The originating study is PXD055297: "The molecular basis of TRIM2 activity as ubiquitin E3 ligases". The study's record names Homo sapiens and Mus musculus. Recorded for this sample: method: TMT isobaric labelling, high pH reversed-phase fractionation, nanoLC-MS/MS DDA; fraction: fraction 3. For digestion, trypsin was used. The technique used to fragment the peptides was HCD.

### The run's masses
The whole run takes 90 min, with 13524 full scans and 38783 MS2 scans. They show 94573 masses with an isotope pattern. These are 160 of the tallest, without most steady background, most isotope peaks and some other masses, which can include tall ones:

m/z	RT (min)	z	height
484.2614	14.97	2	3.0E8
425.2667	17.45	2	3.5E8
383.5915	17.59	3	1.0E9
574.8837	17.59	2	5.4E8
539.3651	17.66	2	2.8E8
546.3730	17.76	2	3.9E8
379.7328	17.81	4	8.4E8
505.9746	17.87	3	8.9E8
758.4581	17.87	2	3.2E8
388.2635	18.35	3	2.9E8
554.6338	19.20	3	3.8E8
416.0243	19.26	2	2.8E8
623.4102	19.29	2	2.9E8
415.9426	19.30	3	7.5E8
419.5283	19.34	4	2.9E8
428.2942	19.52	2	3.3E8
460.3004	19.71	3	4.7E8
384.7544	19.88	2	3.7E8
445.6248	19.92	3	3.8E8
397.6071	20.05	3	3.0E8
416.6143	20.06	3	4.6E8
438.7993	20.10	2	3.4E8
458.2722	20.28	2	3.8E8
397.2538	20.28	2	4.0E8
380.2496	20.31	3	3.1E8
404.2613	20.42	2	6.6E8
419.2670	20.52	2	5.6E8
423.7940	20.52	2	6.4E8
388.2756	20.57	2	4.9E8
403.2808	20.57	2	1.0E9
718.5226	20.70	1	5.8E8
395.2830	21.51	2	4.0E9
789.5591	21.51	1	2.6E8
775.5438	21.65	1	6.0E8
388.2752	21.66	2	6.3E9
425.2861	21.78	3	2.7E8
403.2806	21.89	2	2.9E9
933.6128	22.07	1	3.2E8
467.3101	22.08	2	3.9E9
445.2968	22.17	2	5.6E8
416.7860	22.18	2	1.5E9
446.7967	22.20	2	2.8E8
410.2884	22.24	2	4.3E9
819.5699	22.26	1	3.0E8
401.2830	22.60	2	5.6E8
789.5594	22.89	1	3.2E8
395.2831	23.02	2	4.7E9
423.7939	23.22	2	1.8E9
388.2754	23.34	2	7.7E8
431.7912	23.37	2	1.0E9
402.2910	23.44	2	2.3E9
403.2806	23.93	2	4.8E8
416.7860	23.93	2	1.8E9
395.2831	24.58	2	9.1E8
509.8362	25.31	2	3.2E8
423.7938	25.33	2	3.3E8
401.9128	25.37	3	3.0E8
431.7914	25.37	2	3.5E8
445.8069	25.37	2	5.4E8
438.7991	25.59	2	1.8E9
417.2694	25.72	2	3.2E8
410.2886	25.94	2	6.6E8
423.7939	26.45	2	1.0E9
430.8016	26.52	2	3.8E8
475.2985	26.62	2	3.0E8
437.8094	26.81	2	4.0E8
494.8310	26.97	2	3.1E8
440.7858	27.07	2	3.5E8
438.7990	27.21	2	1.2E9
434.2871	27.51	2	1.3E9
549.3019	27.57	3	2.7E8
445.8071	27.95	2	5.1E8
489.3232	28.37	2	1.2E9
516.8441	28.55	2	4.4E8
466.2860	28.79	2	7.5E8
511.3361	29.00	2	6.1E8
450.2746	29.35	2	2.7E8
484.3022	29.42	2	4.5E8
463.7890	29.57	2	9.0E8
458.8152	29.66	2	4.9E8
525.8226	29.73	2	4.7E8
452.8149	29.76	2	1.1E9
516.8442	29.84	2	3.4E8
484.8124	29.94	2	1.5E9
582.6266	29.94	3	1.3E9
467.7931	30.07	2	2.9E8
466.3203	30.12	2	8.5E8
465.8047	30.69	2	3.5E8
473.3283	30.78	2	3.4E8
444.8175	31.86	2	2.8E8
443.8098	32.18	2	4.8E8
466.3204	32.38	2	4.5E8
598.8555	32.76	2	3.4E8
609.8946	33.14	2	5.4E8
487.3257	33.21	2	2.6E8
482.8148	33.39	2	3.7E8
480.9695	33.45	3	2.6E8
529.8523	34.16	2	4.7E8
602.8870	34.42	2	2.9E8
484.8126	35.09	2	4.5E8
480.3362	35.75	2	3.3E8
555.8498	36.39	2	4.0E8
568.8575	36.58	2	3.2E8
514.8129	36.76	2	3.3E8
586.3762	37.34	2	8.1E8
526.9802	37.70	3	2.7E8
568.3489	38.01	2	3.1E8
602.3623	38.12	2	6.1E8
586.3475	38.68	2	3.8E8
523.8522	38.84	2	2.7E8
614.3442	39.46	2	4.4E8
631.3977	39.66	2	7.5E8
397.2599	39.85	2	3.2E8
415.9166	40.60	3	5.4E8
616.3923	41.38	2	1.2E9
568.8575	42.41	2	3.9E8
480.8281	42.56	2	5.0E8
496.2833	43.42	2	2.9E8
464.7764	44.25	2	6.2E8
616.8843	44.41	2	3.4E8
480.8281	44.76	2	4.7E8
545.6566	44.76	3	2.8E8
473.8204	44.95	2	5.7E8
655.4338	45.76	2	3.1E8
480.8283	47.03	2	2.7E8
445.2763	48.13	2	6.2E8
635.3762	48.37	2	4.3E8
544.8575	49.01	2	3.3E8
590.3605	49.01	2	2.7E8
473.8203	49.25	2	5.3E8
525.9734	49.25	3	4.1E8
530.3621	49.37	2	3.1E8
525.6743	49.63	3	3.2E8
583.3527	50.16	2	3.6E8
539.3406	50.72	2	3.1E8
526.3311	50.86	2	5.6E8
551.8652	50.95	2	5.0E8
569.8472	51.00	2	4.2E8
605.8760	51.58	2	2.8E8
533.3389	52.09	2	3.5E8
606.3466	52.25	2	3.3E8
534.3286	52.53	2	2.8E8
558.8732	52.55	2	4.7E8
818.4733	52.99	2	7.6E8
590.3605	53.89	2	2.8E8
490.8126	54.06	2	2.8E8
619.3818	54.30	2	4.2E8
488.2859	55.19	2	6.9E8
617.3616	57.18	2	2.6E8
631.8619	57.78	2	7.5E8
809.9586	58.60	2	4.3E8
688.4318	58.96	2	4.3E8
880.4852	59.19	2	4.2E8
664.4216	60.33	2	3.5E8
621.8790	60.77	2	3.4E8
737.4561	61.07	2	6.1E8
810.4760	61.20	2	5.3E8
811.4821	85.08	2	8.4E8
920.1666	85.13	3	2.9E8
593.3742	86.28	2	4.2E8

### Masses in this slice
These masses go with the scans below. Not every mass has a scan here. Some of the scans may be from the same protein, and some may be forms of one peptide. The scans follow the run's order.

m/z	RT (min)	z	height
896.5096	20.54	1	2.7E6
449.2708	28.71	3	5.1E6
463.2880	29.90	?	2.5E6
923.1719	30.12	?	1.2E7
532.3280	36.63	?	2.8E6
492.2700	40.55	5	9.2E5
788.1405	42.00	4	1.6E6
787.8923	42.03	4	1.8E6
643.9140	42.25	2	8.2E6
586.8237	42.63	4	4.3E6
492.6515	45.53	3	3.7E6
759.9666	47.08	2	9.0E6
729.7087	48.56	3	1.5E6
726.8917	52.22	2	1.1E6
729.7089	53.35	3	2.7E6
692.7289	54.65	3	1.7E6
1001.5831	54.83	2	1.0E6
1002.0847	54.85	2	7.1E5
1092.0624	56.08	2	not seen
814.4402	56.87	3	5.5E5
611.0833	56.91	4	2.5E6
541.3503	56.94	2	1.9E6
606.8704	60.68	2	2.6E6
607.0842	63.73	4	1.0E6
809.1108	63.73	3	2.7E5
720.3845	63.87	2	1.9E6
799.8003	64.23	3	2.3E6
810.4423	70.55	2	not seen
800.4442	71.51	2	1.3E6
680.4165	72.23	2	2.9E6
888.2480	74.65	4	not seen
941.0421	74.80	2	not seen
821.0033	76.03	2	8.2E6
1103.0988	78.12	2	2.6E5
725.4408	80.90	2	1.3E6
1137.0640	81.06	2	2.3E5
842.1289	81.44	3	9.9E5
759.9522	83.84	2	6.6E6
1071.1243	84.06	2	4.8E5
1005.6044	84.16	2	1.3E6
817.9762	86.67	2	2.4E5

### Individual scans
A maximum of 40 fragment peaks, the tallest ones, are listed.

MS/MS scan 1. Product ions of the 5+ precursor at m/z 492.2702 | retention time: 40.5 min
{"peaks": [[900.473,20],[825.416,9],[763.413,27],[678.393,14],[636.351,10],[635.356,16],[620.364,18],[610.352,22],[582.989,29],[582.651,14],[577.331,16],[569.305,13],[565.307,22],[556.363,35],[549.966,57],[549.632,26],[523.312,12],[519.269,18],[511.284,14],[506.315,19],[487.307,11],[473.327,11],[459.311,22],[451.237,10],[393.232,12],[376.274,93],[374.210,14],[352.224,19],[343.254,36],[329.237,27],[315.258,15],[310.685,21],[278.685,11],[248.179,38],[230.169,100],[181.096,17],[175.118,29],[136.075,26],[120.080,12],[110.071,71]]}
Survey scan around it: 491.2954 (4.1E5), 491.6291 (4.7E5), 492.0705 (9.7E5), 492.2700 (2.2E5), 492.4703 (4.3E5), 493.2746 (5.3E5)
Peak assignments: imm(H) 110.071, imm(Y) 136.075, tag ion 230.169, y3-CH4SO++ 278.685, y3++ 310.685, a1+ 315.258, b1+ 343.254, y1+ 376.274, y2-CH4SO+ 459.311, b2+ 506.315, b6++ 519.269, y2+ 523.312, y3-CH4SO+ 556.363, y3+ 620.364, b3+ 635.356, b4+ 763.413, b5+ 900.473
Best hit: (+229.16)-LYEQHHVVQDM(+15.99)LVPM(+15.99)K(+229.16)
Certainty: probable
From: Delta(24)-sterol reductase (Dhcr24, Q8VCH6)

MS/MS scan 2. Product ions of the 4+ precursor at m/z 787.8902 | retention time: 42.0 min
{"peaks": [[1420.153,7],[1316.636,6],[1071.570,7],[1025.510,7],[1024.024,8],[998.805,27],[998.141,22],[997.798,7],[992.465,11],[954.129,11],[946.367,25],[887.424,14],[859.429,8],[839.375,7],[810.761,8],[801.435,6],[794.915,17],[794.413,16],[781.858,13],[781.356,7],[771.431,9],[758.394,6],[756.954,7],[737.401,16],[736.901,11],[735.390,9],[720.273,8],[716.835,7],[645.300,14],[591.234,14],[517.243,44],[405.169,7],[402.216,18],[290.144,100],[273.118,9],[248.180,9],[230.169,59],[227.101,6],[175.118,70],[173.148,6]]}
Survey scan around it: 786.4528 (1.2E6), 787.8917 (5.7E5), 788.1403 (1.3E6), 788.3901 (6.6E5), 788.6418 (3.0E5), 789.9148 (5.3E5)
Peak assignments: y1+ 175.118, int(EP) 227.101, tag ion 230.169, y2-NH3+ 273.118, y2+ 290.144, b2+ 402.216, y3+ 405.169, b3+ 517.243, y5+ 591.234, b4+ 645.300, y10++ 716.835, y6+ 720.273, b9++ 736.901, b9++ isotope 737.401, y11++ 781.356, y11++ isotope 781.858, b10++ 794.413, b10++ isotope 794.915, a6+ 859.429, b6+ 887.424, y8+ 946.367, y18++ 1316.636
Best hit: (+229.16)-GDDQLELK(+229.16)DDEK(+229.16)EPEEGEDDR
Certainty: confident
From: Heterogeneous nuclear ribonucleoproteins C1/C2 (Hnrnpc, Q9Z204)

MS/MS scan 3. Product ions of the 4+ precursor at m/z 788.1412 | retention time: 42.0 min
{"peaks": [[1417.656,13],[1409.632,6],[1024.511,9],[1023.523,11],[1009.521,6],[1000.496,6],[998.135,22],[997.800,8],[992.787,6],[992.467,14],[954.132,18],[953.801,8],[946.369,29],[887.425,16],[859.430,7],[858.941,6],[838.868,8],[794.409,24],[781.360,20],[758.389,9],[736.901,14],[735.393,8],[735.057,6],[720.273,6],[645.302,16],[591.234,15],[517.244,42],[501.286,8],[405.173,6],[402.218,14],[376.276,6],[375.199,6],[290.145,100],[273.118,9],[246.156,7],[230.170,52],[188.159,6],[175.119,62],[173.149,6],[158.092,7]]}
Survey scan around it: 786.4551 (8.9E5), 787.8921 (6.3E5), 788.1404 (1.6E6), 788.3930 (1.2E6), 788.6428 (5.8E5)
Peak assignments: y1-NH3+ 158.092, y1+ 175.119, tag ion 230.170, y2-NH3+ 273.118, y2+ 290.145, b2+ 402.218, y3+ 405.173, b3+ 517.244, y5+ 591.234, b4+ 645.302, y6+ 720.273, b13+++ 735.057, b13+++ isotope 735.393, b9++ 736.901, b5+ 758.389, y11++ 781.360, b10++ 794.409, y12++ 838.868, b11++ 858.941, a6+ 859.430, b6+ 887.425, y8+ 946.369, b19+++ 953.801, b19+++ isotope 954.132, b7+ 1000.496
Best hit: (+229.16)-GDDQLELK(+229.16)DDEK(+229.16)EPEEGEDDR selected as M+1
Certainty: confident
From: Heterogeneous nuclear ribonucleoproteins C1/C2 (Hnrnpc, Q9Z204)

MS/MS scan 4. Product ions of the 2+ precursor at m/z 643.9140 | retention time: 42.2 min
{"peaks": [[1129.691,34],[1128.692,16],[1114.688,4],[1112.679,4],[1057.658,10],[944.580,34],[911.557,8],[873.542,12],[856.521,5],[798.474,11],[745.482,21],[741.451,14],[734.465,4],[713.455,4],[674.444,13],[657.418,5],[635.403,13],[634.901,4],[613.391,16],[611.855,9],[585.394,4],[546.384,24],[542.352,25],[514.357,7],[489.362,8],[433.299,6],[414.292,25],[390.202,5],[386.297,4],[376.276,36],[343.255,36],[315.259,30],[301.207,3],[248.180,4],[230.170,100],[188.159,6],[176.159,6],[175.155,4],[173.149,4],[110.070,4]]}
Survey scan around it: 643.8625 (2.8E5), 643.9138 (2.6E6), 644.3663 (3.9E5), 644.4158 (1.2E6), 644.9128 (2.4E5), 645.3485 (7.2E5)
Peak assignments: tag ion 230.170, a1+ 315.259, b1+ 343.255, y1+ 376.276, a2+ 386.297, b2+ 414.292, y2+ 489.362, a3+ 514.357, b3+ 542.352, y3+ 546.384, a4+ 585.394, b4+ 613.391, precursor-NH3++ 635.403, y4-NH3+ 657.418, y4+ 674.444, a5+ 713.455, b5+ 741.451, y5+ 745.482, b6+ 798.474, y6-NH3+ 856.521, y6+ 873.542, b7+ 911.557, y7+ 944.580
Best hit: (+229.16)-IAQAQGLK(+229.16)
Certainty: confident
From: Adenosine 5'-monophosphoramidase HINT2 (Hint2, Q9D0S9)

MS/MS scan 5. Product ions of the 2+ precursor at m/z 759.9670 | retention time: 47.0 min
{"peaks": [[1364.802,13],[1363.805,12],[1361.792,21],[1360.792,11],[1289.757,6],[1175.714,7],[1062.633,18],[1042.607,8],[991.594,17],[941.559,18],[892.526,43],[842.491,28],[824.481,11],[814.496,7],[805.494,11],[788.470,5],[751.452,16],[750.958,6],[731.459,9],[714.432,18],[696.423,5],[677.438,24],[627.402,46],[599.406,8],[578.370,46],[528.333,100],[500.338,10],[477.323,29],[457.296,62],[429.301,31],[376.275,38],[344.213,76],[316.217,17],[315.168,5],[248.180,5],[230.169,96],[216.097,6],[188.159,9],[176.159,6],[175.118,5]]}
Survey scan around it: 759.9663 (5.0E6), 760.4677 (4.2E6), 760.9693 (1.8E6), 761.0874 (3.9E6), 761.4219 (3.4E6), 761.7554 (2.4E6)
Peak assignments: int(SQ) 216.097, tag ion 230.169, int(VSQ) 315.168, a1+ 316.217, b1+ 344.213, y1+ 376.275, a2+ 429.301, b2+ 457.296, y2+ 477.323, a3+ 500.338, b3+ 528.333, y3+ 578.370, a4+ 599.406, b4+ 627.402, y4+ 677.438, b5-H2O+ 696.423, b5+ 714.432, precursor-H2O++ 750.958, precursor-NH3++ 751.452, y5-NH3+ 788.470, y5+ 805.494, a6+ 814.496, b6-H2O+ 824.481, b6+ 842.491, y6+ 892.526, b7+ 941.559, y7+ 991.594, b8+ 1042.607, y8+ 1062.633, y9+ 1175.714
Best hit: (+229.16)-NLAVSQVTTK(+229.16)
Certainty: confident
From: Beta-1,4 N-acetylgalactosaminyltransferase 1 (B4galnt1, Q09200)

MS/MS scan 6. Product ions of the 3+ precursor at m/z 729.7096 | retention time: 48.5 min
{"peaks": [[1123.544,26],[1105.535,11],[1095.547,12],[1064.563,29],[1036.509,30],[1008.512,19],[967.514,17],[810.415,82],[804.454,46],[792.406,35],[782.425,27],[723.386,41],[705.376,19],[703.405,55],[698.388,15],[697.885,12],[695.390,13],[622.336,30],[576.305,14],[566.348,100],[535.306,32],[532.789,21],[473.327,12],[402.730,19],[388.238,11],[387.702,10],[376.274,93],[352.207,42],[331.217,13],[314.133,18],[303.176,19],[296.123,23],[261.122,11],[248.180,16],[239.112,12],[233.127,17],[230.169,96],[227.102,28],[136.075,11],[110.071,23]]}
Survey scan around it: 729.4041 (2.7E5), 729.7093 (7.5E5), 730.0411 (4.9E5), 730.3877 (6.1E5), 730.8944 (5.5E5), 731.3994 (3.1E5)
Peak assignments: imm(H) 110.071, imm(Y) 136.075, int(PE) 227.102, tag ion 230.169, int(PY-CO) 233.127, int(TH) 239.112, int(PY) 261.122, int(SPE-H2O) 296.123, int(SPE) 314.133, b1+ 331.217, y3++ 352.207, y1+ 376.274, b2+ 388.238, y4++ 402.730, y6++ 532.789, b3+ 535.306, y2+ 566.348, y7++ 576.305, b4+ 622.336, a5+ 695.390, y3+ 703.405, b5-H2O+ 705.376, b5+ 723.386, a6+ 782.425, b6-H2O+ 792.406, y4+ 804.454, b6+ 810.415, y5+ 967.514, a8+ 1008.512, b8+ 1036.509, y6+ 1064.563, a9+ 1095.547, b9-H2O+ 1105.535, b9+ 1123.544
Best hit: (+229.16)-TGFSTSPESPYTHW(+3.99)K(+229.16)
Certainty: probable
From: Protein arginine N-methyltransferase 1 (Prmt1, Q9JIF0)

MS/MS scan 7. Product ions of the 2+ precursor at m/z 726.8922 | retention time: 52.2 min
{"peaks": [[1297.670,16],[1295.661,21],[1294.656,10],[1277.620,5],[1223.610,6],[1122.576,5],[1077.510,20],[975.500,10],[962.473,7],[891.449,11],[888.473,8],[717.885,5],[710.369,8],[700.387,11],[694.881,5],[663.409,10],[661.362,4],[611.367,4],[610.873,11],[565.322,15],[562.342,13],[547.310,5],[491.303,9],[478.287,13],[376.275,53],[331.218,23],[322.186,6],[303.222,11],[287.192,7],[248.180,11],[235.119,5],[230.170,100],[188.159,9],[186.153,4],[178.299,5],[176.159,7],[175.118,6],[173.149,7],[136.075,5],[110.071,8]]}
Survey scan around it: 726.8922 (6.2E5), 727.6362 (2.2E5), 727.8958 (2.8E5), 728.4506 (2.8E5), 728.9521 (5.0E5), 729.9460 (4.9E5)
Peak assignments: imm(Y) 136.075, tag ion 230.170, a1+ 303.222, b1+ 331.218, y1+ 376.275, b2+ 478.287, y2+ 491.303, b3-H2O+ 547.310, y3+ 562.342, b3+ 565.322, b4-H2O+ 710.369, precursor-H2O++ 717.885, y5+ 888.473, b5+ 891.449, b6+ 962.473, y6+ 975.500, b7+ 1077.510, y7+ 1122.576
Best hit: (+229.16)-TFSYYADK(+229.16)
Certainty: confident
From: Pleckstrin homology-like domain family B member 2 (Phldb2, Q8K1N2)

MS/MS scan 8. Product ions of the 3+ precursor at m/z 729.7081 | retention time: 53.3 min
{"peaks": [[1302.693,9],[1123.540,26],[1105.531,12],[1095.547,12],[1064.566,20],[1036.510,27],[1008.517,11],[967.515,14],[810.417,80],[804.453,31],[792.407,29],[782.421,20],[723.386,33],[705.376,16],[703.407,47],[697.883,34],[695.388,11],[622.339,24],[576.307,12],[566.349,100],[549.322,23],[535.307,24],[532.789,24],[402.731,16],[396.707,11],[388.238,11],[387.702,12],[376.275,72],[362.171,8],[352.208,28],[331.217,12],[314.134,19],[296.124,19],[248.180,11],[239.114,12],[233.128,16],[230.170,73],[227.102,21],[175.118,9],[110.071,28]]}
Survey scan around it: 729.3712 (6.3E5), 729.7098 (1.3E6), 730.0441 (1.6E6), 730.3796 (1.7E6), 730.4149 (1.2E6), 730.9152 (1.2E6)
Same precursor as scan 6, but 5 min later. The peaks in common include scan 6's y3+, y3++, y4+, y4++, y5+, y6+, y6++ and y7++.
Peak assignments: imm(H) 110.071, int(PE) 227.102, tag ion 230.170, int(TH) 239.114, int(SPE-H2O) 296.124, int(SPE) 314.134, b1+ 331.217, y3++ 352.208, int(PYT) 362.171, y1+ 376.275, b2+ 388.238, y4++ 402.731, y6++ 532.789, b3+ 535.307, y2-NH3+ 549.322, y2+ 566.349, y7++ 576.307, b4+ 622.339, a5+ 695.388, y3+ 703.407, b5-H2O+ 705.376, b5+ 723.386, a6+ 782.421, b6-H2O+ 792.407, y4+ 804.453, b6+ 810.417, y5+ 967.515, a8+ 1008.517, b8+ 1036.510, y6+ 1064.566, a9+ 1095.547, b9-H2O+ 1105.531, b9+ 1123.540
Best hit: (+229.16)-TGFSTSPESPYTHW(+3.99)K(+229.16)
Certainty: probable
From: Protein arginine N-methyltransferase 1 (Prmt1, Q9JIF0)

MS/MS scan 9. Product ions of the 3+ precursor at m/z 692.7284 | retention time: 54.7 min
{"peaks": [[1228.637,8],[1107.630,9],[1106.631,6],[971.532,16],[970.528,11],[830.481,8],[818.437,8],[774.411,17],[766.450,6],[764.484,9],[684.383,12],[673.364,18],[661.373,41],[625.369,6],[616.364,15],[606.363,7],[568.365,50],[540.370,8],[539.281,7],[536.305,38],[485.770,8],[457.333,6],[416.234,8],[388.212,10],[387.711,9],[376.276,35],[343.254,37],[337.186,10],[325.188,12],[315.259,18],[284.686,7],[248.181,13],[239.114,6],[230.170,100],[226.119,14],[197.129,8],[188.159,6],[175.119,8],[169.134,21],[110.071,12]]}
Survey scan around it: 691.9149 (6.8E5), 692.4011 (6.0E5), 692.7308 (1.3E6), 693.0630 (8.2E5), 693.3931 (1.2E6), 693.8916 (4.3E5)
Peak assignments: imm(H) 110.071, int(PV-CO) 169.134, int(PV) 197.129, int(PQ) 226.119, tag ion 230.170, int(TH) 239.114, a1+ 315.259, int(QPV) 325.188, y3++ 337.186, b1+ 343.254, y1+ 376.276, y4++ 387.711, y6++ 485.770, y2+ 536.305, int(PVQVD) 539.281, a3+ 540.370, b3+ 568.365, y3+ 673.364, b5+ 764.484, y4+ 774.411, y6+ 970.528, b8+ 1106.631
Best hit: (+229.16)-LPQPVQVDPVTHC(+57.02)K(+229.16)
Certainty: confident
From: Integrin beta-1 (Itgb1, P09055)

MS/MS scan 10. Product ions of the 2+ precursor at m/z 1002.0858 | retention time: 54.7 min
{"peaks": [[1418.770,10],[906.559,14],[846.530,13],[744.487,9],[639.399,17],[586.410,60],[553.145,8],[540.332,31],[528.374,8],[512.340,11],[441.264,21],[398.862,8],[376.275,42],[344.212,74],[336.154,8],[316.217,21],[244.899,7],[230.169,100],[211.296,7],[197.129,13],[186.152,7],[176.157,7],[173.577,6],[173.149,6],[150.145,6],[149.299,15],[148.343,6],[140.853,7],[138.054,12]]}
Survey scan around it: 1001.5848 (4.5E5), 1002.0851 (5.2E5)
Peak assignments: int(PV) 197.129, tag ion 230.169, a1+ 316.217, b1+ 344.212, y1+ 376.275, b2+ 441.264, a3+ 512.340, b3+ 540.332, y3+ 586.410, b4+ 639.399
Best hit: (+229.16)-NPVVSGTSSVTGTPLK(+229.16) selected as M+1
Certainty: probable
From: Zinc finger homeobox protein 2 (Zfhx2, Q2MHN3)

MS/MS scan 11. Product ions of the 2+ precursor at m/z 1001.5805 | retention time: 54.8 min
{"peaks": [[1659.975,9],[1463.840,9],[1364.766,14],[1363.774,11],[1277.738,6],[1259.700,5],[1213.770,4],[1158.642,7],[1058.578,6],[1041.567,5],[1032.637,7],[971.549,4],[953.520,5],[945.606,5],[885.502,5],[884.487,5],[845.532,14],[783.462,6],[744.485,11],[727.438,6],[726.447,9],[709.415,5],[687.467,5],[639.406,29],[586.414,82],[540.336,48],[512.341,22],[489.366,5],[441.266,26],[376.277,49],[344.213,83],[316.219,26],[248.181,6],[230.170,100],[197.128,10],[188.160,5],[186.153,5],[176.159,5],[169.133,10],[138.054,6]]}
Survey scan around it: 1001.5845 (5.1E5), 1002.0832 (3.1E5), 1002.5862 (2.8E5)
Peak assignments: int(PV-CO) 169.133, int(PV) 197.128, tag ion 230.170, a1+ 316.219, b1+ 344.213, y1+ 376.277, b2+ 441.266, y2+ 489.366, a3+ 512.341, b3+ 540.336, y3+ 586.414, b4+ 639.406, y4+ 687.467, b5-NH3+ 709.415, b5+ 726.447, y5+ 744.485, b6+ 783.462, y6+ 845.532, b7+ 884.487, b8-H2O+ 953.520, b8+ 971.549, b9+ 1058.578, y11-NH3+ 1259.700, y12+ 1363.774, y12+ isotope 1364.766
Best hit: (+229.16)-NPVVSGTSSVTGTPLK(+229.16)
Certainty: confident
From: Zinc finger homeobox protein 2 (Zfhx2, Q2MHN3)

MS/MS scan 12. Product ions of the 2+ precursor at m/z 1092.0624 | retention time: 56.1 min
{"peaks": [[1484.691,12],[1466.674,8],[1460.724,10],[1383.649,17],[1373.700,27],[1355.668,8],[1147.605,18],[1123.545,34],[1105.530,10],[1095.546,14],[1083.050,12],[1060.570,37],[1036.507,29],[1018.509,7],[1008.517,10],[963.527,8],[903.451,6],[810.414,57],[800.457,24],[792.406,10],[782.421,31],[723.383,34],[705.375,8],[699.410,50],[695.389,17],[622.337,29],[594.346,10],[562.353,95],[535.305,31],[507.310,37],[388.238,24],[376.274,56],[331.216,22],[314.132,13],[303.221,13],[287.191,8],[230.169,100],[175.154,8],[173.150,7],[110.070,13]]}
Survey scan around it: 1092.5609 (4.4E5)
Compared with scan 8, the neutral mass is about 3.99 Da lighter. The peaks in common include scan 8's b2+, b3+, b4+, b5+, b6+, b8+, b9+ and y1+. Moved by the same mass: that scan's y2+ to 562.353, y3+ to 699.410, y4+ to 800.457, y5+ to 963.527, y6+ to 1060.570.
Peak assignments: imm(H) 110.070, tag ion 230.169, a1+ 303.221, int(SPE) 314.132, b1+ 331.216, y1+ 376.274, b2+ 388.238, a3+ 507.310, b3+ 535.305, y2+ 562.353, a4+ 594.346, b4+ 622.337, a5+ 695.389, y3+ 699.410, b5-H2O+ 705.375, b5+ 723.383, a6+ 782.421, b6-H2O+ 792.406, y4+ 800.457, b6+ 810.414, y5+ 963.527, a8+ 1008.517, b8+ 1036.507, y6+ 1060.570, precursor-H2O++ 1083.050, a9+ 1095.546, b9-H2O+ 1105.530, b9+ 1123.545, y7+ 1147.605, a11+ 1355.668, y9+ 1373.700, b11+ 1383.649, y10+ 1460.724, b12+ 1484.691
Best hit: (+229.16)-TGFSTSPESPYTHWK(+229.16)
Certainty: confident
From: Protein arginine N-methyltransferase 1 (Prmt1, Q9JIF0)

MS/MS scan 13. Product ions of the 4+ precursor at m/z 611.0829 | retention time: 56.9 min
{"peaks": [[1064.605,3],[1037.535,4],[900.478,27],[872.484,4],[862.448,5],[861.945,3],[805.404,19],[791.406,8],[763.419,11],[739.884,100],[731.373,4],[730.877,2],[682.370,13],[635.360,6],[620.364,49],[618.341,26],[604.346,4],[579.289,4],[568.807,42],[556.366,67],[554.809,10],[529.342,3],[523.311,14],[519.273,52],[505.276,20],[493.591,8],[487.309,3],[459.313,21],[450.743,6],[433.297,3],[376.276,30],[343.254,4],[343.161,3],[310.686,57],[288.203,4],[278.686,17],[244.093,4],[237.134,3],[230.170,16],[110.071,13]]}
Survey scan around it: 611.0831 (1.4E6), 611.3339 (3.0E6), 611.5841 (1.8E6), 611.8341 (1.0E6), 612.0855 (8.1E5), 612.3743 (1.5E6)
Compared with scan 1, this peptide measures about 16.01 Da lighter. Shared peaks include that scan's b3+, b4+, b5+, b6++, y1+, y2+, y3+ and y3++.
Peak assignments: imm(H) 110.071, tag ion 230.170, int(HV) 237.134, int(QD) 244.093, y3-CH4SO++ 278.686, y3++ 310.686, int(VQD) 343.161, b1+ 343.254, y1+ 376.276, b5++ 450.743, y2-CH4SO+ 459.313, b10+++ 493.591, b6++ 519.273, y2+ 523.311, y3-CH4SO+ 556.366, b7++ 568.807, b8++ 618.341, y3+ 620.364, b3+ 635.360, b9++ 682.370, b10-H2O++ 730.877, b10-NH3++ 731.373, b10++ 739.884, b4+ 763.419, b11++ 805.404, b12++ 861.945, b12++ isotope 862.448, a5+ 872.484, b5+ 900.478, b6+ 1037.535
Best hit: (+229.16)-LYEQHHVVQDMLVPM(+15.99)K(+229.16)
Certainty: confident
From: Delta(24)-sterol reductase (Dhcr24, Q8VCH6)

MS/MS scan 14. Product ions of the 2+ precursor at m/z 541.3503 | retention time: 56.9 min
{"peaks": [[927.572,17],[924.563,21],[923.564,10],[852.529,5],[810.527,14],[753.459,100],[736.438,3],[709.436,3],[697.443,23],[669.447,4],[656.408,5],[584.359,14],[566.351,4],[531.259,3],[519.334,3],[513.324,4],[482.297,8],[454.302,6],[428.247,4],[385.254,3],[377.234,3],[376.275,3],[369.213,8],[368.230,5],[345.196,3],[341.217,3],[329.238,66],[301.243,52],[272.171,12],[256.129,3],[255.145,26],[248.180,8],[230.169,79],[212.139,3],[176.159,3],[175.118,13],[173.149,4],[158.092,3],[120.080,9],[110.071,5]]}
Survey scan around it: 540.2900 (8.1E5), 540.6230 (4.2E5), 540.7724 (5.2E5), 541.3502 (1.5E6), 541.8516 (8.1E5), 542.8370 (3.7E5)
Peak assignments: y1-NH3+ 158.092, y1+ 175.118, tag ion 230.169, y2-NH3+ 255.145, int(PGT) 256.129, y2+ 272.171, a1+ 301.243, b1+ 329.238, y3-NH3+ 368.230, int(PGTL) 369.213, y7++ 377.234, y3+ 385.254, int(PGTLL) 482.297, b4-H2O+ 566.351, b4+ 584.359, y6+ 656.408, a5+ 669.447, b5+ 697.443, y7-NH3+ 736.438, y7+ 753.459, b6+ 810.527
Best hit: (+229.16)-VPGTLLPR
Certainty: confident
From: Axin interactor, dorsalization-associated protein (Aida, Q8C4Q6)

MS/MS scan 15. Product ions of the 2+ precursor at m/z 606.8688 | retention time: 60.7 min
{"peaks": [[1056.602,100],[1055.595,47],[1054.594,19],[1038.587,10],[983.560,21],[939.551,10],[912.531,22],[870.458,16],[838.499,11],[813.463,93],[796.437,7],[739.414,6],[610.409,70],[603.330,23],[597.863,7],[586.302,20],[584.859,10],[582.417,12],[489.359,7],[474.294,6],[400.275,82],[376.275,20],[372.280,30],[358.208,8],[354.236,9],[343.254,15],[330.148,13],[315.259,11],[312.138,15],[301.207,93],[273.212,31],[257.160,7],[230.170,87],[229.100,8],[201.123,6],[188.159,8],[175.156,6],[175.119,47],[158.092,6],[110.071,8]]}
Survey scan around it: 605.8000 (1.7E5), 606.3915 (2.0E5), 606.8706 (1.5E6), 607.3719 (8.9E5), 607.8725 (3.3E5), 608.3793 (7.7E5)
Peak assignments: y1-NH3+ 158.092, y1+ 175.119, int(TV) 201.123, int(PM) 229.100, tag ion 230.170, y2-NH3+ 257.160, a1+ 273.212, b1+ 301.207, int(PMT-H2O) 312.138, int(PMT) 330.148, y3-NH3+ 358.208, a2+ 372.280, b2+ 400.275, a4+ 582.417, y5-NH3+ 586.302, precursor-H2O++ 597.863, y5+ 603.330, b4+ 610.409, y7-NH3+ 796.437, y7+ 813.463, b6+ 838.499, y8+ 912.531, b7+ 939.551
Best hit: (+229.16)-AVPLPMTVR
Certainty: confident
From: Phytanoyl-CoA hydroxylase-interacting protein-like (Phyhipl, Q8BGT8) (or a close relative)

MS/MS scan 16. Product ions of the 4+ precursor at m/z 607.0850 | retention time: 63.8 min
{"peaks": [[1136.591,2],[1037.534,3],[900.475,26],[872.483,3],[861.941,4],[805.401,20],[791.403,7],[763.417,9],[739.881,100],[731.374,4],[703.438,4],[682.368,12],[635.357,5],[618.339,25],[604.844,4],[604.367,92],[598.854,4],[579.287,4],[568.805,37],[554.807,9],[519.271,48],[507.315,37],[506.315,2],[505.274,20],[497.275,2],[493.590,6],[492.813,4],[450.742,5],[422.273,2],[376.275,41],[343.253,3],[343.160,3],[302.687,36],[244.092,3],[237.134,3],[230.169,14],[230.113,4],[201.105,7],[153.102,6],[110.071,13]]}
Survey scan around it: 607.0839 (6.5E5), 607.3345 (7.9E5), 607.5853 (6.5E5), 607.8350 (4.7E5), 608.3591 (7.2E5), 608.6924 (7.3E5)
Relative to scan 13, this peptide measures about 15.99 Da lighter. Shared peaks include that scan's b7++, b8++, b9++, b10++, b10+++, b11++, b12++ and y1+. Shifted by that mass, divided by the ion's charge: scan 13's y2+ to 507.315, y3+ to 604.367, y3++ to 302.687.
Peak assignments: imm(H) 110.071, tag ion 230.169, int(HV) 237.134, int(QD) 244.092, y3++ 302.687, int(VQD) 343.160, b1+ 343.253, y1+ 376.275, b5++ 450.742, b10+++ 493.590, b2+ 506.315, y2+ 507.315, b6++ 519.271, b7++ 568.805, y3+ 604.367, b8++ 618.339, b3+ 635.357, b9++ 682.368, y4+ 703.438, b10-NH3++ 731.374, b10++ 739.881, b4+ 763.417, b11++ 805.401, b12++ 861.941, a5+ 872.483, b5+ 900.475, b6+ 1037.534
Best hit: (+229.16)-LYEQHHVVQDMLVPMK(+229.16)
Certainty: confident
From: Delta(24)-sterol reductase (Dhcr24, Q8VCH6)

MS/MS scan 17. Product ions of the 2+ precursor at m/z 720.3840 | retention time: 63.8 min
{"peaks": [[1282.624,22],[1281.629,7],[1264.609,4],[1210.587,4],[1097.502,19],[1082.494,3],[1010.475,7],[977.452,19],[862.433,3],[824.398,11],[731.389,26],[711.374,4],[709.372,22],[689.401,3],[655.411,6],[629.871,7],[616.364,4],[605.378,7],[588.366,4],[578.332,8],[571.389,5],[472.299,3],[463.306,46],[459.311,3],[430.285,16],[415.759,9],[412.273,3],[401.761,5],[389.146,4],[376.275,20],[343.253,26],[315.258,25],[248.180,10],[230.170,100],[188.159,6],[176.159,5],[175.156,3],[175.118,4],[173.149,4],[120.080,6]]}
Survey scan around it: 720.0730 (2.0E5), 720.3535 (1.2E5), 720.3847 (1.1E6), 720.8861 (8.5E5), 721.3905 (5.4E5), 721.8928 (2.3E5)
Peak assignments: tag ion 230.170, a1+ 315.258, b1+ 343.253, y1+ 376.275, int(SWD) 389.146, b2-H2O+ 412.273, b2+ 430.285, y2+ 463.306, y3+ 578.332, a3+ 588.366, b3+ 616.364, y4+ 709.372, precursor-H2O++ 711.374, b4+ 731.389, y5+ 824.398, b5+ 862.433, b6+ 977.452, y6+ 1010.475, y7+ 1097.502
Best hit: (+229.16)-ISWDMDSK(+229.16)
Certainty: confident
From: Phytanoyl-CoA hydroxylase-interacting protein-like (Phyhipl, Q8BGT8)

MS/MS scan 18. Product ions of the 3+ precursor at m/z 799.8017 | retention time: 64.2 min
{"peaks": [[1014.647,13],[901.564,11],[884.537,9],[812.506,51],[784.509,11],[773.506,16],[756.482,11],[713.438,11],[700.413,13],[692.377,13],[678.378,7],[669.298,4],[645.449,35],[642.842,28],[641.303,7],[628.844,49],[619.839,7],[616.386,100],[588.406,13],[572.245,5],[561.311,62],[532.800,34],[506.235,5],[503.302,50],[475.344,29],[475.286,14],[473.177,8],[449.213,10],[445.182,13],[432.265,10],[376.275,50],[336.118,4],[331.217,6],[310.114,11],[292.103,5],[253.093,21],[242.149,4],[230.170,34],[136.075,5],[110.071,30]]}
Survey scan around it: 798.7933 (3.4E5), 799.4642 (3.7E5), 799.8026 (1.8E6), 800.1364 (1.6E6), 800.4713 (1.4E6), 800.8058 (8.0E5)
Peak assignments: imm(H) 110.071, imm(Y) 136.075, tag ion 230.170, int(LQ) 242.149, int(HD) 253.093, int(HDG) 310.114, b1+ 331.217, int(DGY) 336.118, y1+ 376.275, b2+ 432.265, int(PVHD) 449.213, int(HDGY) 473.177, b7++ 475.286, y2+ 475.344, b3+ 503.302, int(PVHDG) 506.235, b8++ 532.800, b9++ 561.311, b4+ 616.386, b10++ 642.842, y4+ 645.449, int(PVHDGY) 669.298, b11++ 692.377, b5+ 713.438, y5-NH3+ 756.482, y5+ 773.506, a6+ 784.509, b6+ 812.506, y6-NH3+ 884.537, y6+ 901.564, y7+ 1014.647
Best hit: (+229.16)-TTAIPVHDGYVLQQGIVK(+229.16)
Certainty: confident
From: Actin-like protein 6A (Actl6a, Q9Z2N8) (or a close relative)

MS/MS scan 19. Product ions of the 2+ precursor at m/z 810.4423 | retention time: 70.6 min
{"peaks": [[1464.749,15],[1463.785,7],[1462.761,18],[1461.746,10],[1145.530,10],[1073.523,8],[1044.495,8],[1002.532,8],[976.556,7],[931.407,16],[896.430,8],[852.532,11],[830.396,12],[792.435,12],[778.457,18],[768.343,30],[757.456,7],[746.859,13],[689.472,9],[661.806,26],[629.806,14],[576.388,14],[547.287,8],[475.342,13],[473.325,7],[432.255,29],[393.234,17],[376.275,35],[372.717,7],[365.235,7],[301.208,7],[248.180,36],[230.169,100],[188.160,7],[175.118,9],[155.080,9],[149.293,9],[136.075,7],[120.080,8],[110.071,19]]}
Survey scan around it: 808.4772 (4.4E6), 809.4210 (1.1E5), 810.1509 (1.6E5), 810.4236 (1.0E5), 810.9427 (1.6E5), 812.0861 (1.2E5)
Peak assignments: imm(Y) 136.075, tag ion 230.169, a1+ 365.235, y1+ 376.275, b1+ 393.234, y2+ 475.342, y3+ 576.388, y4+ 689.472, b4+ 768.343, y5+ 852.532, b5+ 931.407, b6+ 1044.495, b7+ 1145.530
Best hit: (+229.16)-YMEDYLTVK(+229.16)
Certainty: confident
From: Protein arginine N-methyltransferase 1 (Prmt1, Q9JIF0)

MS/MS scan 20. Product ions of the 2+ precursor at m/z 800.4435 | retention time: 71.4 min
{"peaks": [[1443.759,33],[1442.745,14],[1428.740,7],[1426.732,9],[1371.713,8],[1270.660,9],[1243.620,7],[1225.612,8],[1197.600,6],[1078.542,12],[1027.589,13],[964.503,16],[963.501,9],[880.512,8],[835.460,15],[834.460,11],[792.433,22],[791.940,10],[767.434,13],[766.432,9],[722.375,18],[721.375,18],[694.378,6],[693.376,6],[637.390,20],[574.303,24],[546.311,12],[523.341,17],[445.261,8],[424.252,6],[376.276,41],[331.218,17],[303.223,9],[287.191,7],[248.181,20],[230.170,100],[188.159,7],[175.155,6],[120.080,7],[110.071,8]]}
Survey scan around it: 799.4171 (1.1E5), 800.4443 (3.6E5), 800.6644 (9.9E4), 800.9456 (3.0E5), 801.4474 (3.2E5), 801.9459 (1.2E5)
Peak assignments: imm(F) 120.080, tag ion 230.170, a1+ 303.223, b1+ 331.218, y1+ 376.276, b2+ 445.261, y2+ 523.341, a3+ 546.311, b3+ 574.303, y3+ 637.390, a4+ 693.376, b4+ 721.375, y4+ 766.432, precursor-NH3++ 791.940, b5+ 834.460, b6+ 963.501
Best hit: (+229.16)-TNEFLENFK(+229.16)
Certainty: confident
From: Protein NipSnap homolog 3B (Nipsnap3b, Q9CQE1)

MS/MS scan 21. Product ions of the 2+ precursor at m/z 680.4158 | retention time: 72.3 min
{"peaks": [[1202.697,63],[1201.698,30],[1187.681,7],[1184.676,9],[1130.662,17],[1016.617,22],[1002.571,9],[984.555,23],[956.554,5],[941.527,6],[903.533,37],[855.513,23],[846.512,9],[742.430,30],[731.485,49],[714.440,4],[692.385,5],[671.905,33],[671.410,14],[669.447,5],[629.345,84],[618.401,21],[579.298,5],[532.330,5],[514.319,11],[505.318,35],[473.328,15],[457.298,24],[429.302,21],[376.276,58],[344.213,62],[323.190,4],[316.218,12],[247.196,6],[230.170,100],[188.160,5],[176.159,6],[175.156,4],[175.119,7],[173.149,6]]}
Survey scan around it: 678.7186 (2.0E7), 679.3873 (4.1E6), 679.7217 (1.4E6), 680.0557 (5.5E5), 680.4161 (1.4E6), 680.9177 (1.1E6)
Peak assignments: tag ion 230.170, a1+ 316.218, b1+ 344.213, y1+ 376.276, a2+ 429.302, b2+ 457.298, y2+ 505.318, b3+ 514.319, y3+ 618.401, b4+ 629.345, precursor-H2O++ 671.410, precursor-NH3++ 671.905, y4+ 731.485, b5+ 742.430, y5+ 846.512, b6+ 855.513, y6+ 903.533, b7+ 984.555, y7+ 1016.617
Best hit: (+229.16)-NLGDLLEK(+229.16)
Certainty: confident
From: Protein O-glucosyltransferase 3 (Poglut3, G5E897)

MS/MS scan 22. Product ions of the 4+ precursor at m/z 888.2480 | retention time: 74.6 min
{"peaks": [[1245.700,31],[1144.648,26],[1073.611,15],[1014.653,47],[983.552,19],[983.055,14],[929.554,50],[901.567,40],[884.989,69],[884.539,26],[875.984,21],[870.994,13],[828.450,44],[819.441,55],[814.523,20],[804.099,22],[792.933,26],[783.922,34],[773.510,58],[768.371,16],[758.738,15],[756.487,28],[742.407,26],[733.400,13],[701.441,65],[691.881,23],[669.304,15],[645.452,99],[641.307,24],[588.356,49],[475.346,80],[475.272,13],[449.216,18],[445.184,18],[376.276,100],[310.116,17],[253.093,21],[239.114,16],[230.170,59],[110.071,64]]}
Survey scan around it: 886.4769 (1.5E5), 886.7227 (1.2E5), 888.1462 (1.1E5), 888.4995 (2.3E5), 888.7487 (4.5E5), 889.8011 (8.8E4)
Against scan 18, the neutral mass is about 1152.58 Da heavier. Shared peaks include that scan's y1+, y2+, y4+, y5+, y6+ and y7+.
Peak assignments: imm(H) 110.071, tag ion 230.170, int(TH) 239.114, int(HD) 253.093, int(HDG) 310.116, y1+ 376.276, int(PVHD) 449.216, b3+ 475.272, y2+ 475.346, b4+ 588.356, y4+ 645.452, int(PVHDGY) 669.304, b12++ 691.881, b5+ 701.441, b13-H2O++ 733.400, b13++ 742.407, y5-NH3+ 756.487, b21+++ 758.738, y5+ 773.510, b14-H2O++ 783.922, b14++ 792.933, b6+ 814.523, b15-H2O++ 819.441, b15++ 828.450, b16-H2O++ 875.984, y6-NH3+ 884.539, b16++ 884.989, y6+ 901.567, b7+ 929.554, b18++ 983.055, b18++ isotope 983.552, y7+ 1014.653, b9+ 1073.611, b10+ 1144.648, b11+ 1245.700
Best hit: (+229.16)-STGLILDSGATHTTAIPVHDGYVLQQGIVK(+229.16)
Certainty: confident
From: Actin-like protein 6A (Actl6a, Q9Z2N8)

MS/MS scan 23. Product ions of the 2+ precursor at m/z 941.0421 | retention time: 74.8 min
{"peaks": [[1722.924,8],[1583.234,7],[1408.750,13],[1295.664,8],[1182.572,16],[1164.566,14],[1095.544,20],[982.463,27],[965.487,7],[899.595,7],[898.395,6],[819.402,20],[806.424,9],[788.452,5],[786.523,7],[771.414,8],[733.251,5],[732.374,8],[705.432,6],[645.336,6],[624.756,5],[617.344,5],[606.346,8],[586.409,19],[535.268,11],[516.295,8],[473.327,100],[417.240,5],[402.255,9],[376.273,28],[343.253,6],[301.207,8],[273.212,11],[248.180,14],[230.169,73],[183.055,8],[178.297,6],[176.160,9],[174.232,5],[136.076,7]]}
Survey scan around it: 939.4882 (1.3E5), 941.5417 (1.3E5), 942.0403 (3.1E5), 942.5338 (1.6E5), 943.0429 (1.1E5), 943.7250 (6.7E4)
Peak assignments: imm(Y) 136.076, tag ion 230.169, a1+ 273.212, b1+ 301.207, y1+ 376.273, b2+ 402.255, y2+ 473.327, b3+ 516.295, y3+ 586.409, a4+ 617.344, b4+ 645.336, b5+ 732.374, y5+ 786.523, b6+ 819.402, y6+ 899.595, b7+ 982.463, b8+ 1095.544, b9-H2O+ 1164.566, b9+ 1182.572, b10+ 1295.664, b11+ 1408.750
Best hit: (+229.16)-ATNESSYLSILPK(+229.16)
Certainty: confident
From: Pleckstrin homology-like domain family B member 2 (Phldb2, Q8K1N2)

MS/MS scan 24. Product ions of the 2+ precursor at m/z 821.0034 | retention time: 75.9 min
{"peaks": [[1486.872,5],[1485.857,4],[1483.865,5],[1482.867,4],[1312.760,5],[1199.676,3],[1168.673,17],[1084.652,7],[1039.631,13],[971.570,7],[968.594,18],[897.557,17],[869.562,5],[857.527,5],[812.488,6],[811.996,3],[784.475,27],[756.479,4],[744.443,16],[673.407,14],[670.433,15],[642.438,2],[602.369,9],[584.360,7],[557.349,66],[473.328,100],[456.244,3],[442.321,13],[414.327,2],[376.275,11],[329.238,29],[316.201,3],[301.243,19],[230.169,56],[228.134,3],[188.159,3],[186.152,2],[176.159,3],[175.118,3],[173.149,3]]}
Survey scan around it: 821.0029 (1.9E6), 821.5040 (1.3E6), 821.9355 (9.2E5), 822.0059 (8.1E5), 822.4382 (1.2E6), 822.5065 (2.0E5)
Peak assignments: int(IN) 228.134, tag ion 230.169, a1+ 301.243, b1+ 329.238, y1+ 376.275, a2+ 414.327, b2+ 442.321, int(LDIN) 456.244, y2+ 473.328, b3+ 557.349, y3-H2O+ 584.360, y3+ 602.369, a4+ 642.438, b4+ 670.433, y4+ 673.407, y5+ 744.443, a5+ 756.479, b5+ 784.475, precursor-H2O++ 811.996, precursor-NH3++ 812.488, y6+ 857.527, a6+ 869.562, b6+ 897.557, b7+ 968.594, y7+ 971.570, b8+ 1039.631, y8+ 1084.652, b9+ 1168.673, y9+ 1199.676, y10+ 1312.760
Best hit: (+229.16)-VLDINLAAEPK(+229.16)
Certainty: confident
From: Heterogeneous nuclear ribonucleoproteins C1/C2 (Hnrnpc, Q9Z204)

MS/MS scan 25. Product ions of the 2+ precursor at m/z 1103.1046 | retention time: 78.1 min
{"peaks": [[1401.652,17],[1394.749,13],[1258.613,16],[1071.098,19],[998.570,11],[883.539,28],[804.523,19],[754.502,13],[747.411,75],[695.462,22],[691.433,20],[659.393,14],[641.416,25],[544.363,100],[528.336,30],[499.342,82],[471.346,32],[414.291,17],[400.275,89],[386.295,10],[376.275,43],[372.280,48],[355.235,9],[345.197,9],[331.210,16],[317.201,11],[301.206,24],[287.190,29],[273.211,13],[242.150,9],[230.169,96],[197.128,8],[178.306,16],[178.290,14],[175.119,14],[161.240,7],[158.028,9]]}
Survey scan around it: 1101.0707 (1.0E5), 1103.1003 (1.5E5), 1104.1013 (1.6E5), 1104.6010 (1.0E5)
Peak assignments: int(VP) 197.128, tag ion 230.169, b1+ 287.190, a2+ 372.280, y1+ 376.275, b2+ 400.275, a3+ 471.346, b3+ 499.342, y3+ 544.363, y4+ 691.433, b5+ 695.462, y5+ 804.523, b7+ 883.539, b8+ 998.570
Best hit: (+229.16)-GIVPVTSDC(+57.02)QDLFPAK(+229.16)
Certainty: confident
From: THO complex subunit 5 homolog (Thoc5, Q8BKT7)

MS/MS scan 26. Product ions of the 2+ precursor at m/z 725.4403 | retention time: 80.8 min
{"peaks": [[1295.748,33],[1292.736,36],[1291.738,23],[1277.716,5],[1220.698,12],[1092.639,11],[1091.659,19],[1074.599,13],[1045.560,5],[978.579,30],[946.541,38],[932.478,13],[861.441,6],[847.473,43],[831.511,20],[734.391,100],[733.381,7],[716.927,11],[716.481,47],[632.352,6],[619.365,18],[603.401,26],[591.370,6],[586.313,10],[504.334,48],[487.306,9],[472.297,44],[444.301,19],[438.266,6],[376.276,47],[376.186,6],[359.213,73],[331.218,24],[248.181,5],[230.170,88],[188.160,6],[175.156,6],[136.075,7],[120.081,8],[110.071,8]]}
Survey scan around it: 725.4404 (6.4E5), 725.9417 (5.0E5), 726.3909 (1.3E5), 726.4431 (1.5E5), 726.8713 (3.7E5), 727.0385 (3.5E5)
Peak assignments: imm(F) 120.081, tag ion 230.170, a1+ 331.218, b1+ 359.213, int(IFD) 376.186, y1+ 376.276, a2+ 444.301, b2+ 472.297, y2-NH3+ 487.306, y2+ 504.334, a3+ 591.370, y3+ 603.401, b3+ 619.365, y4+ 716.481, precursor-NH3++ 716.927, b4+ 734.391, y5+ 831.511, b5+ 847.473, b6+ 946.541, y6+ 978.579, b7+ 1074.599, y7+ 1091.659
Best hit: (+229.16)-EIFDLVQK(+229.16)
Certainty: confident
From: E3 ubiquitin-protein ligase RNF149 (Rnf149, Q3U2C5)

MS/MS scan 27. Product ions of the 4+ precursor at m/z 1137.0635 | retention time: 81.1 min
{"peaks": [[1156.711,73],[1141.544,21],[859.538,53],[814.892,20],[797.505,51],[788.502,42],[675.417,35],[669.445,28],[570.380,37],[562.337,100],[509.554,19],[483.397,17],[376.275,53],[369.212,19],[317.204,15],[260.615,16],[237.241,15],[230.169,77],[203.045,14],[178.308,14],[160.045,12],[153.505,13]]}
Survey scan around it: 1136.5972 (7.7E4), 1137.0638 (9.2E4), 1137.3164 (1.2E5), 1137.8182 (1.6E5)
Peak assignments: tag ion 230.169, int(PSLA) 369.212, y1+ 376.275, y3+ 562.337, b4+ 570.380, b5+ 669.445, y4+ 675.417, y5+ 788.502, b6+ 797.505, y6+ 859.538, b19-NH3++ 1141.544, y9+ 1156.711
Best hit: (+229.16)-LGGLVQPHDGQC(+57.02)HLNEANEYTASNQM(+15.99)DYPSLALLGEK(+229.16) selected as M+1
Certainty: likely
From: Integrin beta-5 (Itgb5, O70309), if the peptide is right

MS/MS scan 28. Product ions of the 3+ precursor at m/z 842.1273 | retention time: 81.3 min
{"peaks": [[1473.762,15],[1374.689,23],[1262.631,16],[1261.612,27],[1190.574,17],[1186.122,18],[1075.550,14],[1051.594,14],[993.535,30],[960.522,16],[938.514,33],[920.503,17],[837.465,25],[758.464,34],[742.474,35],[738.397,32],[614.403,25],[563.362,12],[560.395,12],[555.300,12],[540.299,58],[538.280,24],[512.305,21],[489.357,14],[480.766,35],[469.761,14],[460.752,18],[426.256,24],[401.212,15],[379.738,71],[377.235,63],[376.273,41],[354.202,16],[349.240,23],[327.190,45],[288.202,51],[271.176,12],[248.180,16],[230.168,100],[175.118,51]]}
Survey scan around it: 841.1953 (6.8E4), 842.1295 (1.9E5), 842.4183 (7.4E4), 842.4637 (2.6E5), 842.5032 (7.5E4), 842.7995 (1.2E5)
Peak assignments: y1+ 175.118, tag ion 230.168, a1+ 349.240, b1+ 377.235, y4++ 379.738, y3+ 401.212, y6++ 480.766, a2+ 512.305, y7++ 538.280, b2+ 540.299, b4+ 738.397, y4+ 758.464, b5+ 837.465, b6-H2O+ 920.503, b6+ 938.514, y6+ 960.522, b7+ 1051.594, y7+ 1075.550, y8+ 1190.574, y9+ 1261.612, y10+ 1374.689, y11+ 1473.762
Best hit: (+229.16)-FYPTVTIVIADDSDK(+229.16)PER
Certainty: confident
From: Beta-1,4 N-acetylgalactosaminyltransferase 1 (B4galnt1, Q09200)

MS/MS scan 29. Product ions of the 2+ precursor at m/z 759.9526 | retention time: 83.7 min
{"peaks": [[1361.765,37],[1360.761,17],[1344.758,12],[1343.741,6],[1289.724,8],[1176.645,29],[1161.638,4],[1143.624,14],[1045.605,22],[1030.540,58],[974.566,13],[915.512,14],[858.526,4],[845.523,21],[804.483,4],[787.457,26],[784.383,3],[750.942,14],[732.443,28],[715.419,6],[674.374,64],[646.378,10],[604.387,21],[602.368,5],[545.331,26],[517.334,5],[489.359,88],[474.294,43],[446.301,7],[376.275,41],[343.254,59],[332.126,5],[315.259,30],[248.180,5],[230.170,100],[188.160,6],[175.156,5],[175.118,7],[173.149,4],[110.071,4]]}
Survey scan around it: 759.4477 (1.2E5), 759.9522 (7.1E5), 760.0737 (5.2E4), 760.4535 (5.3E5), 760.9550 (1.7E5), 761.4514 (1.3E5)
Peak assignments: tag ion 230.170, a1+ 315.259, int(MAE) 332.126, b1+ 343.254, y1+ 376.275, a2+ 446.301, b2+ 474.294, y2+ 489.359, a3+ 517.334, b3+ 545.331, y3+ 604.387, a4+ 646.378, b4+ 674.374, y4-NH3+ 715.419, y4+ 732.443, precursor-H2O++ 750.942, b5+ 787.457, y5+ 845.523, b6+ 915.512, y6+ 974.566, b7+ 1030.540, y7+ 1045.605, b8+ 1143.624, y8+ 1176.645
Best hit: (+229.16)-LMAEIQDLK(+229.16)
Certainty: confident
From: THO complex subunit 5 homolog (Thoc5, Q8BKT7)

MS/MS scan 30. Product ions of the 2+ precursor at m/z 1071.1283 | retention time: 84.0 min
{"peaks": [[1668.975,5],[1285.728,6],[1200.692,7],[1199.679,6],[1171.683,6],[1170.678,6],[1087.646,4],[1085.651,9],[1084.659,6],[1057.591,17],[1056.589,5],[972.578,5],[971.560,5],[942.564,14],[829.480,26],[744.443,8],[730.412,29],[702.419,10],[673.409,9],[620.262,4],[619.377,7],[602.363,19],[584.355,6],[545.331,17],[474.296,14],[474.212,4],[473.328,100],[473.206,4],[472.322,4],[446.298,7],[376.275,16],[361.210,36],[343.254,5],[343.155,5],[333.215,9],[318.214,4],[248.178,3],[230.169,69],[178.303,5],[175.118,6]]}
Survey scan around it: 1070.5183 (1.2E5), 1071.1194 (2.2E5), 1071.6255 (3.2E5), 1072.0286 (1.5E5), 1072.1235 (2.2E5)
Compared with scan 24, the neutral mass is about 500.25 Da heavier. The peaks in common include scan 24's y1+, y2+, y4+, y5+, y8+ and y9+. Moved by the same mass: scan 24's b1+ to 829.480 (b6+ here), b2+ to 942.564 (b7+ here), b3+ to 1057.591 (b8+ here), b4+ to 1170.678 (b9+ here).
Peak assignments: tag ion 230.169, a1+ 333.215, b1+ 361.210, y1+ 376.275, a2+ 446.298, y2+ 473.328, b2+ 474.296, b3+ 545.331, y3-H2O+ 584.355, y4+ 673.409, a5+ 702.419, b5+ 730.412, y5+ 744.443, b6+ 829.480, b7+ 942.564, b8+ 1057.591, y8+ 1084.659, b9+ 1170.678, b9+ isotope 1171.683, y9+ 1199.679, y9+ isotope 1200.692
Best hit: (+229.16)-MIAGQVLDINLAAEPK(+229.16)
Certainty: confident
From: Heterogeneous nuclear ribonucleoproteins C1/C2 (Hnrnpc, Q9Z204)

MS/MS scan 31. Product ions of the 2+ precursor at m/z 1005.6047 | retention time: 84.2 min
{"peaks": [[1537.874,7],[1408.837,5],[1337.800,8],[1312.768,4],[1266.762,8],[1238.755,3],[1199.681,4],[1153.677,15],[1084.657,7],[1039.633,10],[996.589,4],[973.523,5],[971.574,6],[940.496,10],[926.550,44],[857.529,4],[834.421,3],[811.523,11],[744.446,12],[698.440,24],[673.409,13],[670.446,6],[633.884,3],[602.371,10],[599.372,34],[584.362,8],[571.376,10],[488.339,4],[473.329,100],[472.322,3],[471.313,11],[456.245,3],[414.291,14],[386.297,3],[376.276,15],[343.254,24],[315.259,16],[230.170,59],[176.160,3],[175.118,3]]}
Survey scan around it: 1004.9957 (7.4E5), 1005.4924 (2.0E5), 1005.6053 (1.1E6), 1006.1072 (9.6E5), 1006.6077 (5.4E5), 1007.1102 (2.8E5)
Relative to scan 30, the neutral mass is about 131.05 Da lighter. Shared peaks include scan 30's y1+, y2+, y4+, y5+, y8+ and y9+. Moved by the same mass: scan 30's b2+ to 343.254 (b1+ here), b3+ to 414.291 (b2+ here), b5+ to 599.372 (b4+ here), b6+ to 698.440 (b5+ here), b7+ to 811.523 (b6+ here).
Peak assignments: tag ion 230.170, a1+ 315.259, b1+ 343.254, y1+ 376.276, a2+ 386.297, b2+ 414.291, int(QVLD) 456.245, b3+ 471.313, y2+ 473.329, a4+ 571.376, y3-H2O+ 584.362, b4+ 599.372, y3+ 602.371, a5+ 670.446, y4+ 673.409, b5+ 698.440, y5+ 744.446, b6+ 811.523, y6+ 857.529, b7+ 926.550, y7+ 971.574, b8+ 1039.633, y8+ 1084.657, b9+ 1153.677, y9+ 1199.681, b10+ 1266.762, y10+ 1312.768, b11+ 1337.800, b12+ 1408.837, b13+ 1537.874
Best hit: (+229.16)-IAGQVLDINLAAEPK(+229.16)
Certainty: confident
From: Heterogeneous nuclear ribonucleoproteins C1/C2 (Hnrnpc, Q9Z204)

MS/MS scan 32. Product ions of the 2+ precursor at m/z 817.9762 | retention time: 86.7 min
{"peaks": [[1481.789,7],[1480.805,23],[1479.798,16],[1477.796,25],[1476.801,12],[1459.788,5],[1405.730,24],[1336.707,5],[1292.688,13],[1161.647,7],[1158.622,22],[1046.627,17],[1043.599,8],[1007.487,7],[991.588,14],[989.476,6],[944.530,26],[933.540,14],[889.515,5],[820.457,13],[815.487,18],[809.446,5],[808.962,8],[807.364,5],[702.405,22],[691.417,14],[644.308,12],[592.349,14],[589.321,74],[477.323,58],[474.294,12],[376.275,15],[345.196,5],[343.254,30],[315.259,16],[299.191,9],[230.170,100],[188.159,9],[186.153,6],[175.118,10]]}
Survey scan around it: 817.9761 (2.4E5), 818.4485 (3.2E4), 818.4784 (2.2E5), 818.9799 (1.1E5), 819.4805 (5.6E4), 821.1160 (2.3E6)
Peak assignments: tag ion 230.170, a1+ 315.259, b1+ 343.254, y1+ 376.275, b2+ 474.294, y2+ 477.323, b3+ 589.321, y3+ 592.349, y4+ 691.417, b4+ 702.405, precursor-H2O++ 808.962, b5+ 815.487, y5+ 820.457, y6+ 933.540, b6+ 944.530, b7+ 1043.599, y7+ 1046.627, b8+ 1158.622, y8+ 1161.647, y9+ 1292.688
Best hit: (+229.16)-LMDILEVDTK(+229.16)
Certainty: confident
From: Delta(24)-sterol reductase (Dhcr24, Q8VCH6)

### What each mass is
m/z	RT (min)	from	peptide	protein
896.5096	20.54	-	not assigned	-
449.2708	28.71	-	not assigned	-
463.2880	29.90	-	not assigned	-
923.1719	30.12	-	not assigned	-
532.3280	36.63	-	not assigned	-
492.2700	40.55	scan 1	(+229.16)-LYEQHHVVQDM(+15.99)LVPM(+15.99)K(+229.16)	Dhcr24
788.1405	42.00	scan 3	(+229.16)-GDDQLELK(+229.16)DDEK(+229.16)EPEEGEDDR selected as M+1	Hnrnpc
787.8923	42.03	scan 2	(+229.16)-GDDQLELK(+229.16)DDEK(+229.16)EPEEGEDDR	Hnrnpc
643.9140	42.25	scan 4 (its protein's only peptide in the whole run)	(+229.16)-IAQAQGLK(+229.16)	Hint2 (rests on one peptide)
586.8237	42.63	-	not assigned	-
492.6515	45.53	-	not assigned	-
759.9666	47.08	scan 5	(+229.16)-NLAVSQVTTK(+229.16)	B4galnt1
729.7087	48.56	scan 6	(+229.16)-TGFSTSPESPYTHW(+3.99)K(+229.16)	Prmt1
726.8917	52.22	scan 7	(+229.16)-TFSYYADK(+229.16)	Phldb2
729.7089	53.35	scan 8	(+229.16)-TGFSTSPESPYTHW(+3.99)K(+229.16)	Prmt1
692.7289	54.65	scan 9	(+229.16)-LPQPVQVDPVTHC(+57.02)K(+229.16)	Itgb1
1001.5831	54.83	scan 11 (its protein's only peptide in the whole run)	(+229.16)-NPVVSGTSSVTGTPLK(+229.16)	Zfhx2 (rests on one peptide)
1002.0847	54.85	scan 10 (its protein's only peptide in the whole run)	(+229.16)-NPVVSGTSSVTGTPLK(+229.16) selected as M+1	Zfhx2 (rests on one peptide)
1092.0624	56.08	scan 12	(+229.16)-TGFSTSPESPYTHWK(+229.16)	Prmt1
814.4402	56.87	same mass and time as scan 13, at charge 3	(+229.16)-LYEQHHVVQDMLVPM(+15.99)K(+229.16)	Dhcr24
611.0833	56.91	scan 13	(+229.16)-LYEQHHVVQDMLVPM(+15.99)K(+229.16)	Dhcr24
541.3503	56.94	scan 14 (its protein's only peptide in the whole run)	(+229.16)-VPGTLLPR	Aida (rests on one peptide)
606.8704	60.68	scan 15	(+229.16)-AVPLPMTVR	Phyhipl (or a close relative)
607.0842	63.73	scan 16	(+229.16)-LYEQHHVVQDMLVPMK(+229.16)	Dhcr24
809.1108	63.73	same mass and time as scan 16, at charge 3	(+229.16)-LYEQHHVVQDMLVPMK(+229.16)	Dhcr24
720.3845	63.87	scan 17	(+229.16)-ISWDMDSK(+229.16)	Phyhipl
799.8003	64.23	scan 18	(+229.16)-TTAIPVHDGYVLQQGIVK(+229.16)	Actl6a (or a close relative)
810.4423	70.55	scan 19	(+229.16)-YMEDYLTVK(+229.16)	Prmt1
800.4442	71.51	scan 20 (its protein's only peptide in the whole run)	(+229.16)-TNEFLENFK(+229.16)	Nipsnap3b (rests on one peptide)
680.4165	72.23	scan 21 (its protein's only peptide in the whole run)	(+229.16)-NLGDLLEK(+229.16)	Poglut3 (rests on one peptide)
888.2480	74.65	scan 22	(+229.16)-STGLILDSGATHTTAIPVHDGYVLQQGIVK(+229.16)	Actl6a
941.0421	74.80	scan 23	(+229.16)-ATNESSYLSILPK(+229.16)	Phldb2
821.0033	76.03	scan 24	(+229.16)-VLDINLAAEPK(+229.16)	Hnrnpc
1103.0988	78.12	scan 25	(+229.16)-GIVPVTSDC(+57.02)QDLFPAK(+229.16)	Thoc5
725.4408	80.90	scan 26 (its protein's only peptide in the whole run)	(+229.16)-EIFDLVQK(+229.16)	Rnf149 (rests on one peptide)
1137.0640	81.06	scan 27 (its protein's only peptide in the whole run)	(+229.16)-LGGLVQPHDGQC(+57.02)HLNEANEYTASNQM(+15.99)DYPSLALLGEK(+229.16) selected as M+1 (uncertain)	Itgb5, if the peptide is right (rests on one peptide)
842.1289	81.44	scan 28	(+229.16)-FYPTVTIVIADDSDK(+229.16)PER	B4galnt1
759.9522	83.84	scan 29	(+229.16)-LMAEIQDLK(+229.16)	Thoc5
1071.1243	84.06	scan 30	(+229.16)-MIAGQVLDINLAAEPK(+229.16)	Hnrnpc
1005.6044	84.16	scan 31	(+229.16)-IAGQVLDINLAAEPK(+229.16)	Hnrnpc
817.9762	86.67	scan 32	(+229.16)-LMDILEVDTK(+229.16)	Dhcr24

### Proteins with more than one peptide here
- Scans 1, 13, 16 and 32: 2 peptides of Delta(24)-sterol reductase (Dhcr24, Q8VCH6). These scans cover residues 118-127 and 377-392 of its 516 residues.
- Scans 2, 3, 24, 30 and 31: 4 peptides of Heterogeneous nuclear ribonucleoproteins C1/C2 (Hnrnpc, Q9Z204). These scans cover residues 74-89 and 284-304 of its 313 residues.
- Scans 5 and 28: 2 peptides of Beta-1,4 N-acetylgalactosaminyltransferase 1 (B4galnt1, Q09200). These scans cover residues 302-319 and 341-350 of its 533 residues.
- Scans 6, 8, 12 and 19: 2 peptides of Protein arginine N-methyltransferase 1 (Prmt1, Q9JIF0). These scans cover residues 299-313 and 318-326 of its 371 residues.
- Scans 7 and 23: 2 peptides of Pleckstrin homology-like domain family B member 2 (Phldb2, Q8K1N2). These scans cover residues 557-569 and 1169-1176 of its 1249 residues.
- Scans 15 and 17: 2 peptides of Phytanoyl-CoA hydroxylase-interacting protein-like (Phyhipl, Q8BGT8). These scans cover residues 67-74 and 110-118 of its 375 residues. 1 of the peptides could also come from a close relative.
- Scans 18 and 22: 2 peptides of Actin-like protein 6A (Actl6a, Q9Z2N8). These scans cover residues 165-194 of its 429 residues. 1 of the peptides could also come from a close relative.
- Scans 25 and 29: 2 peptides of THO complex subunit 5 homolog (Thoc5, Q8BKT7). These scans cover residues 65-73 and 499-514 of its 683 residues.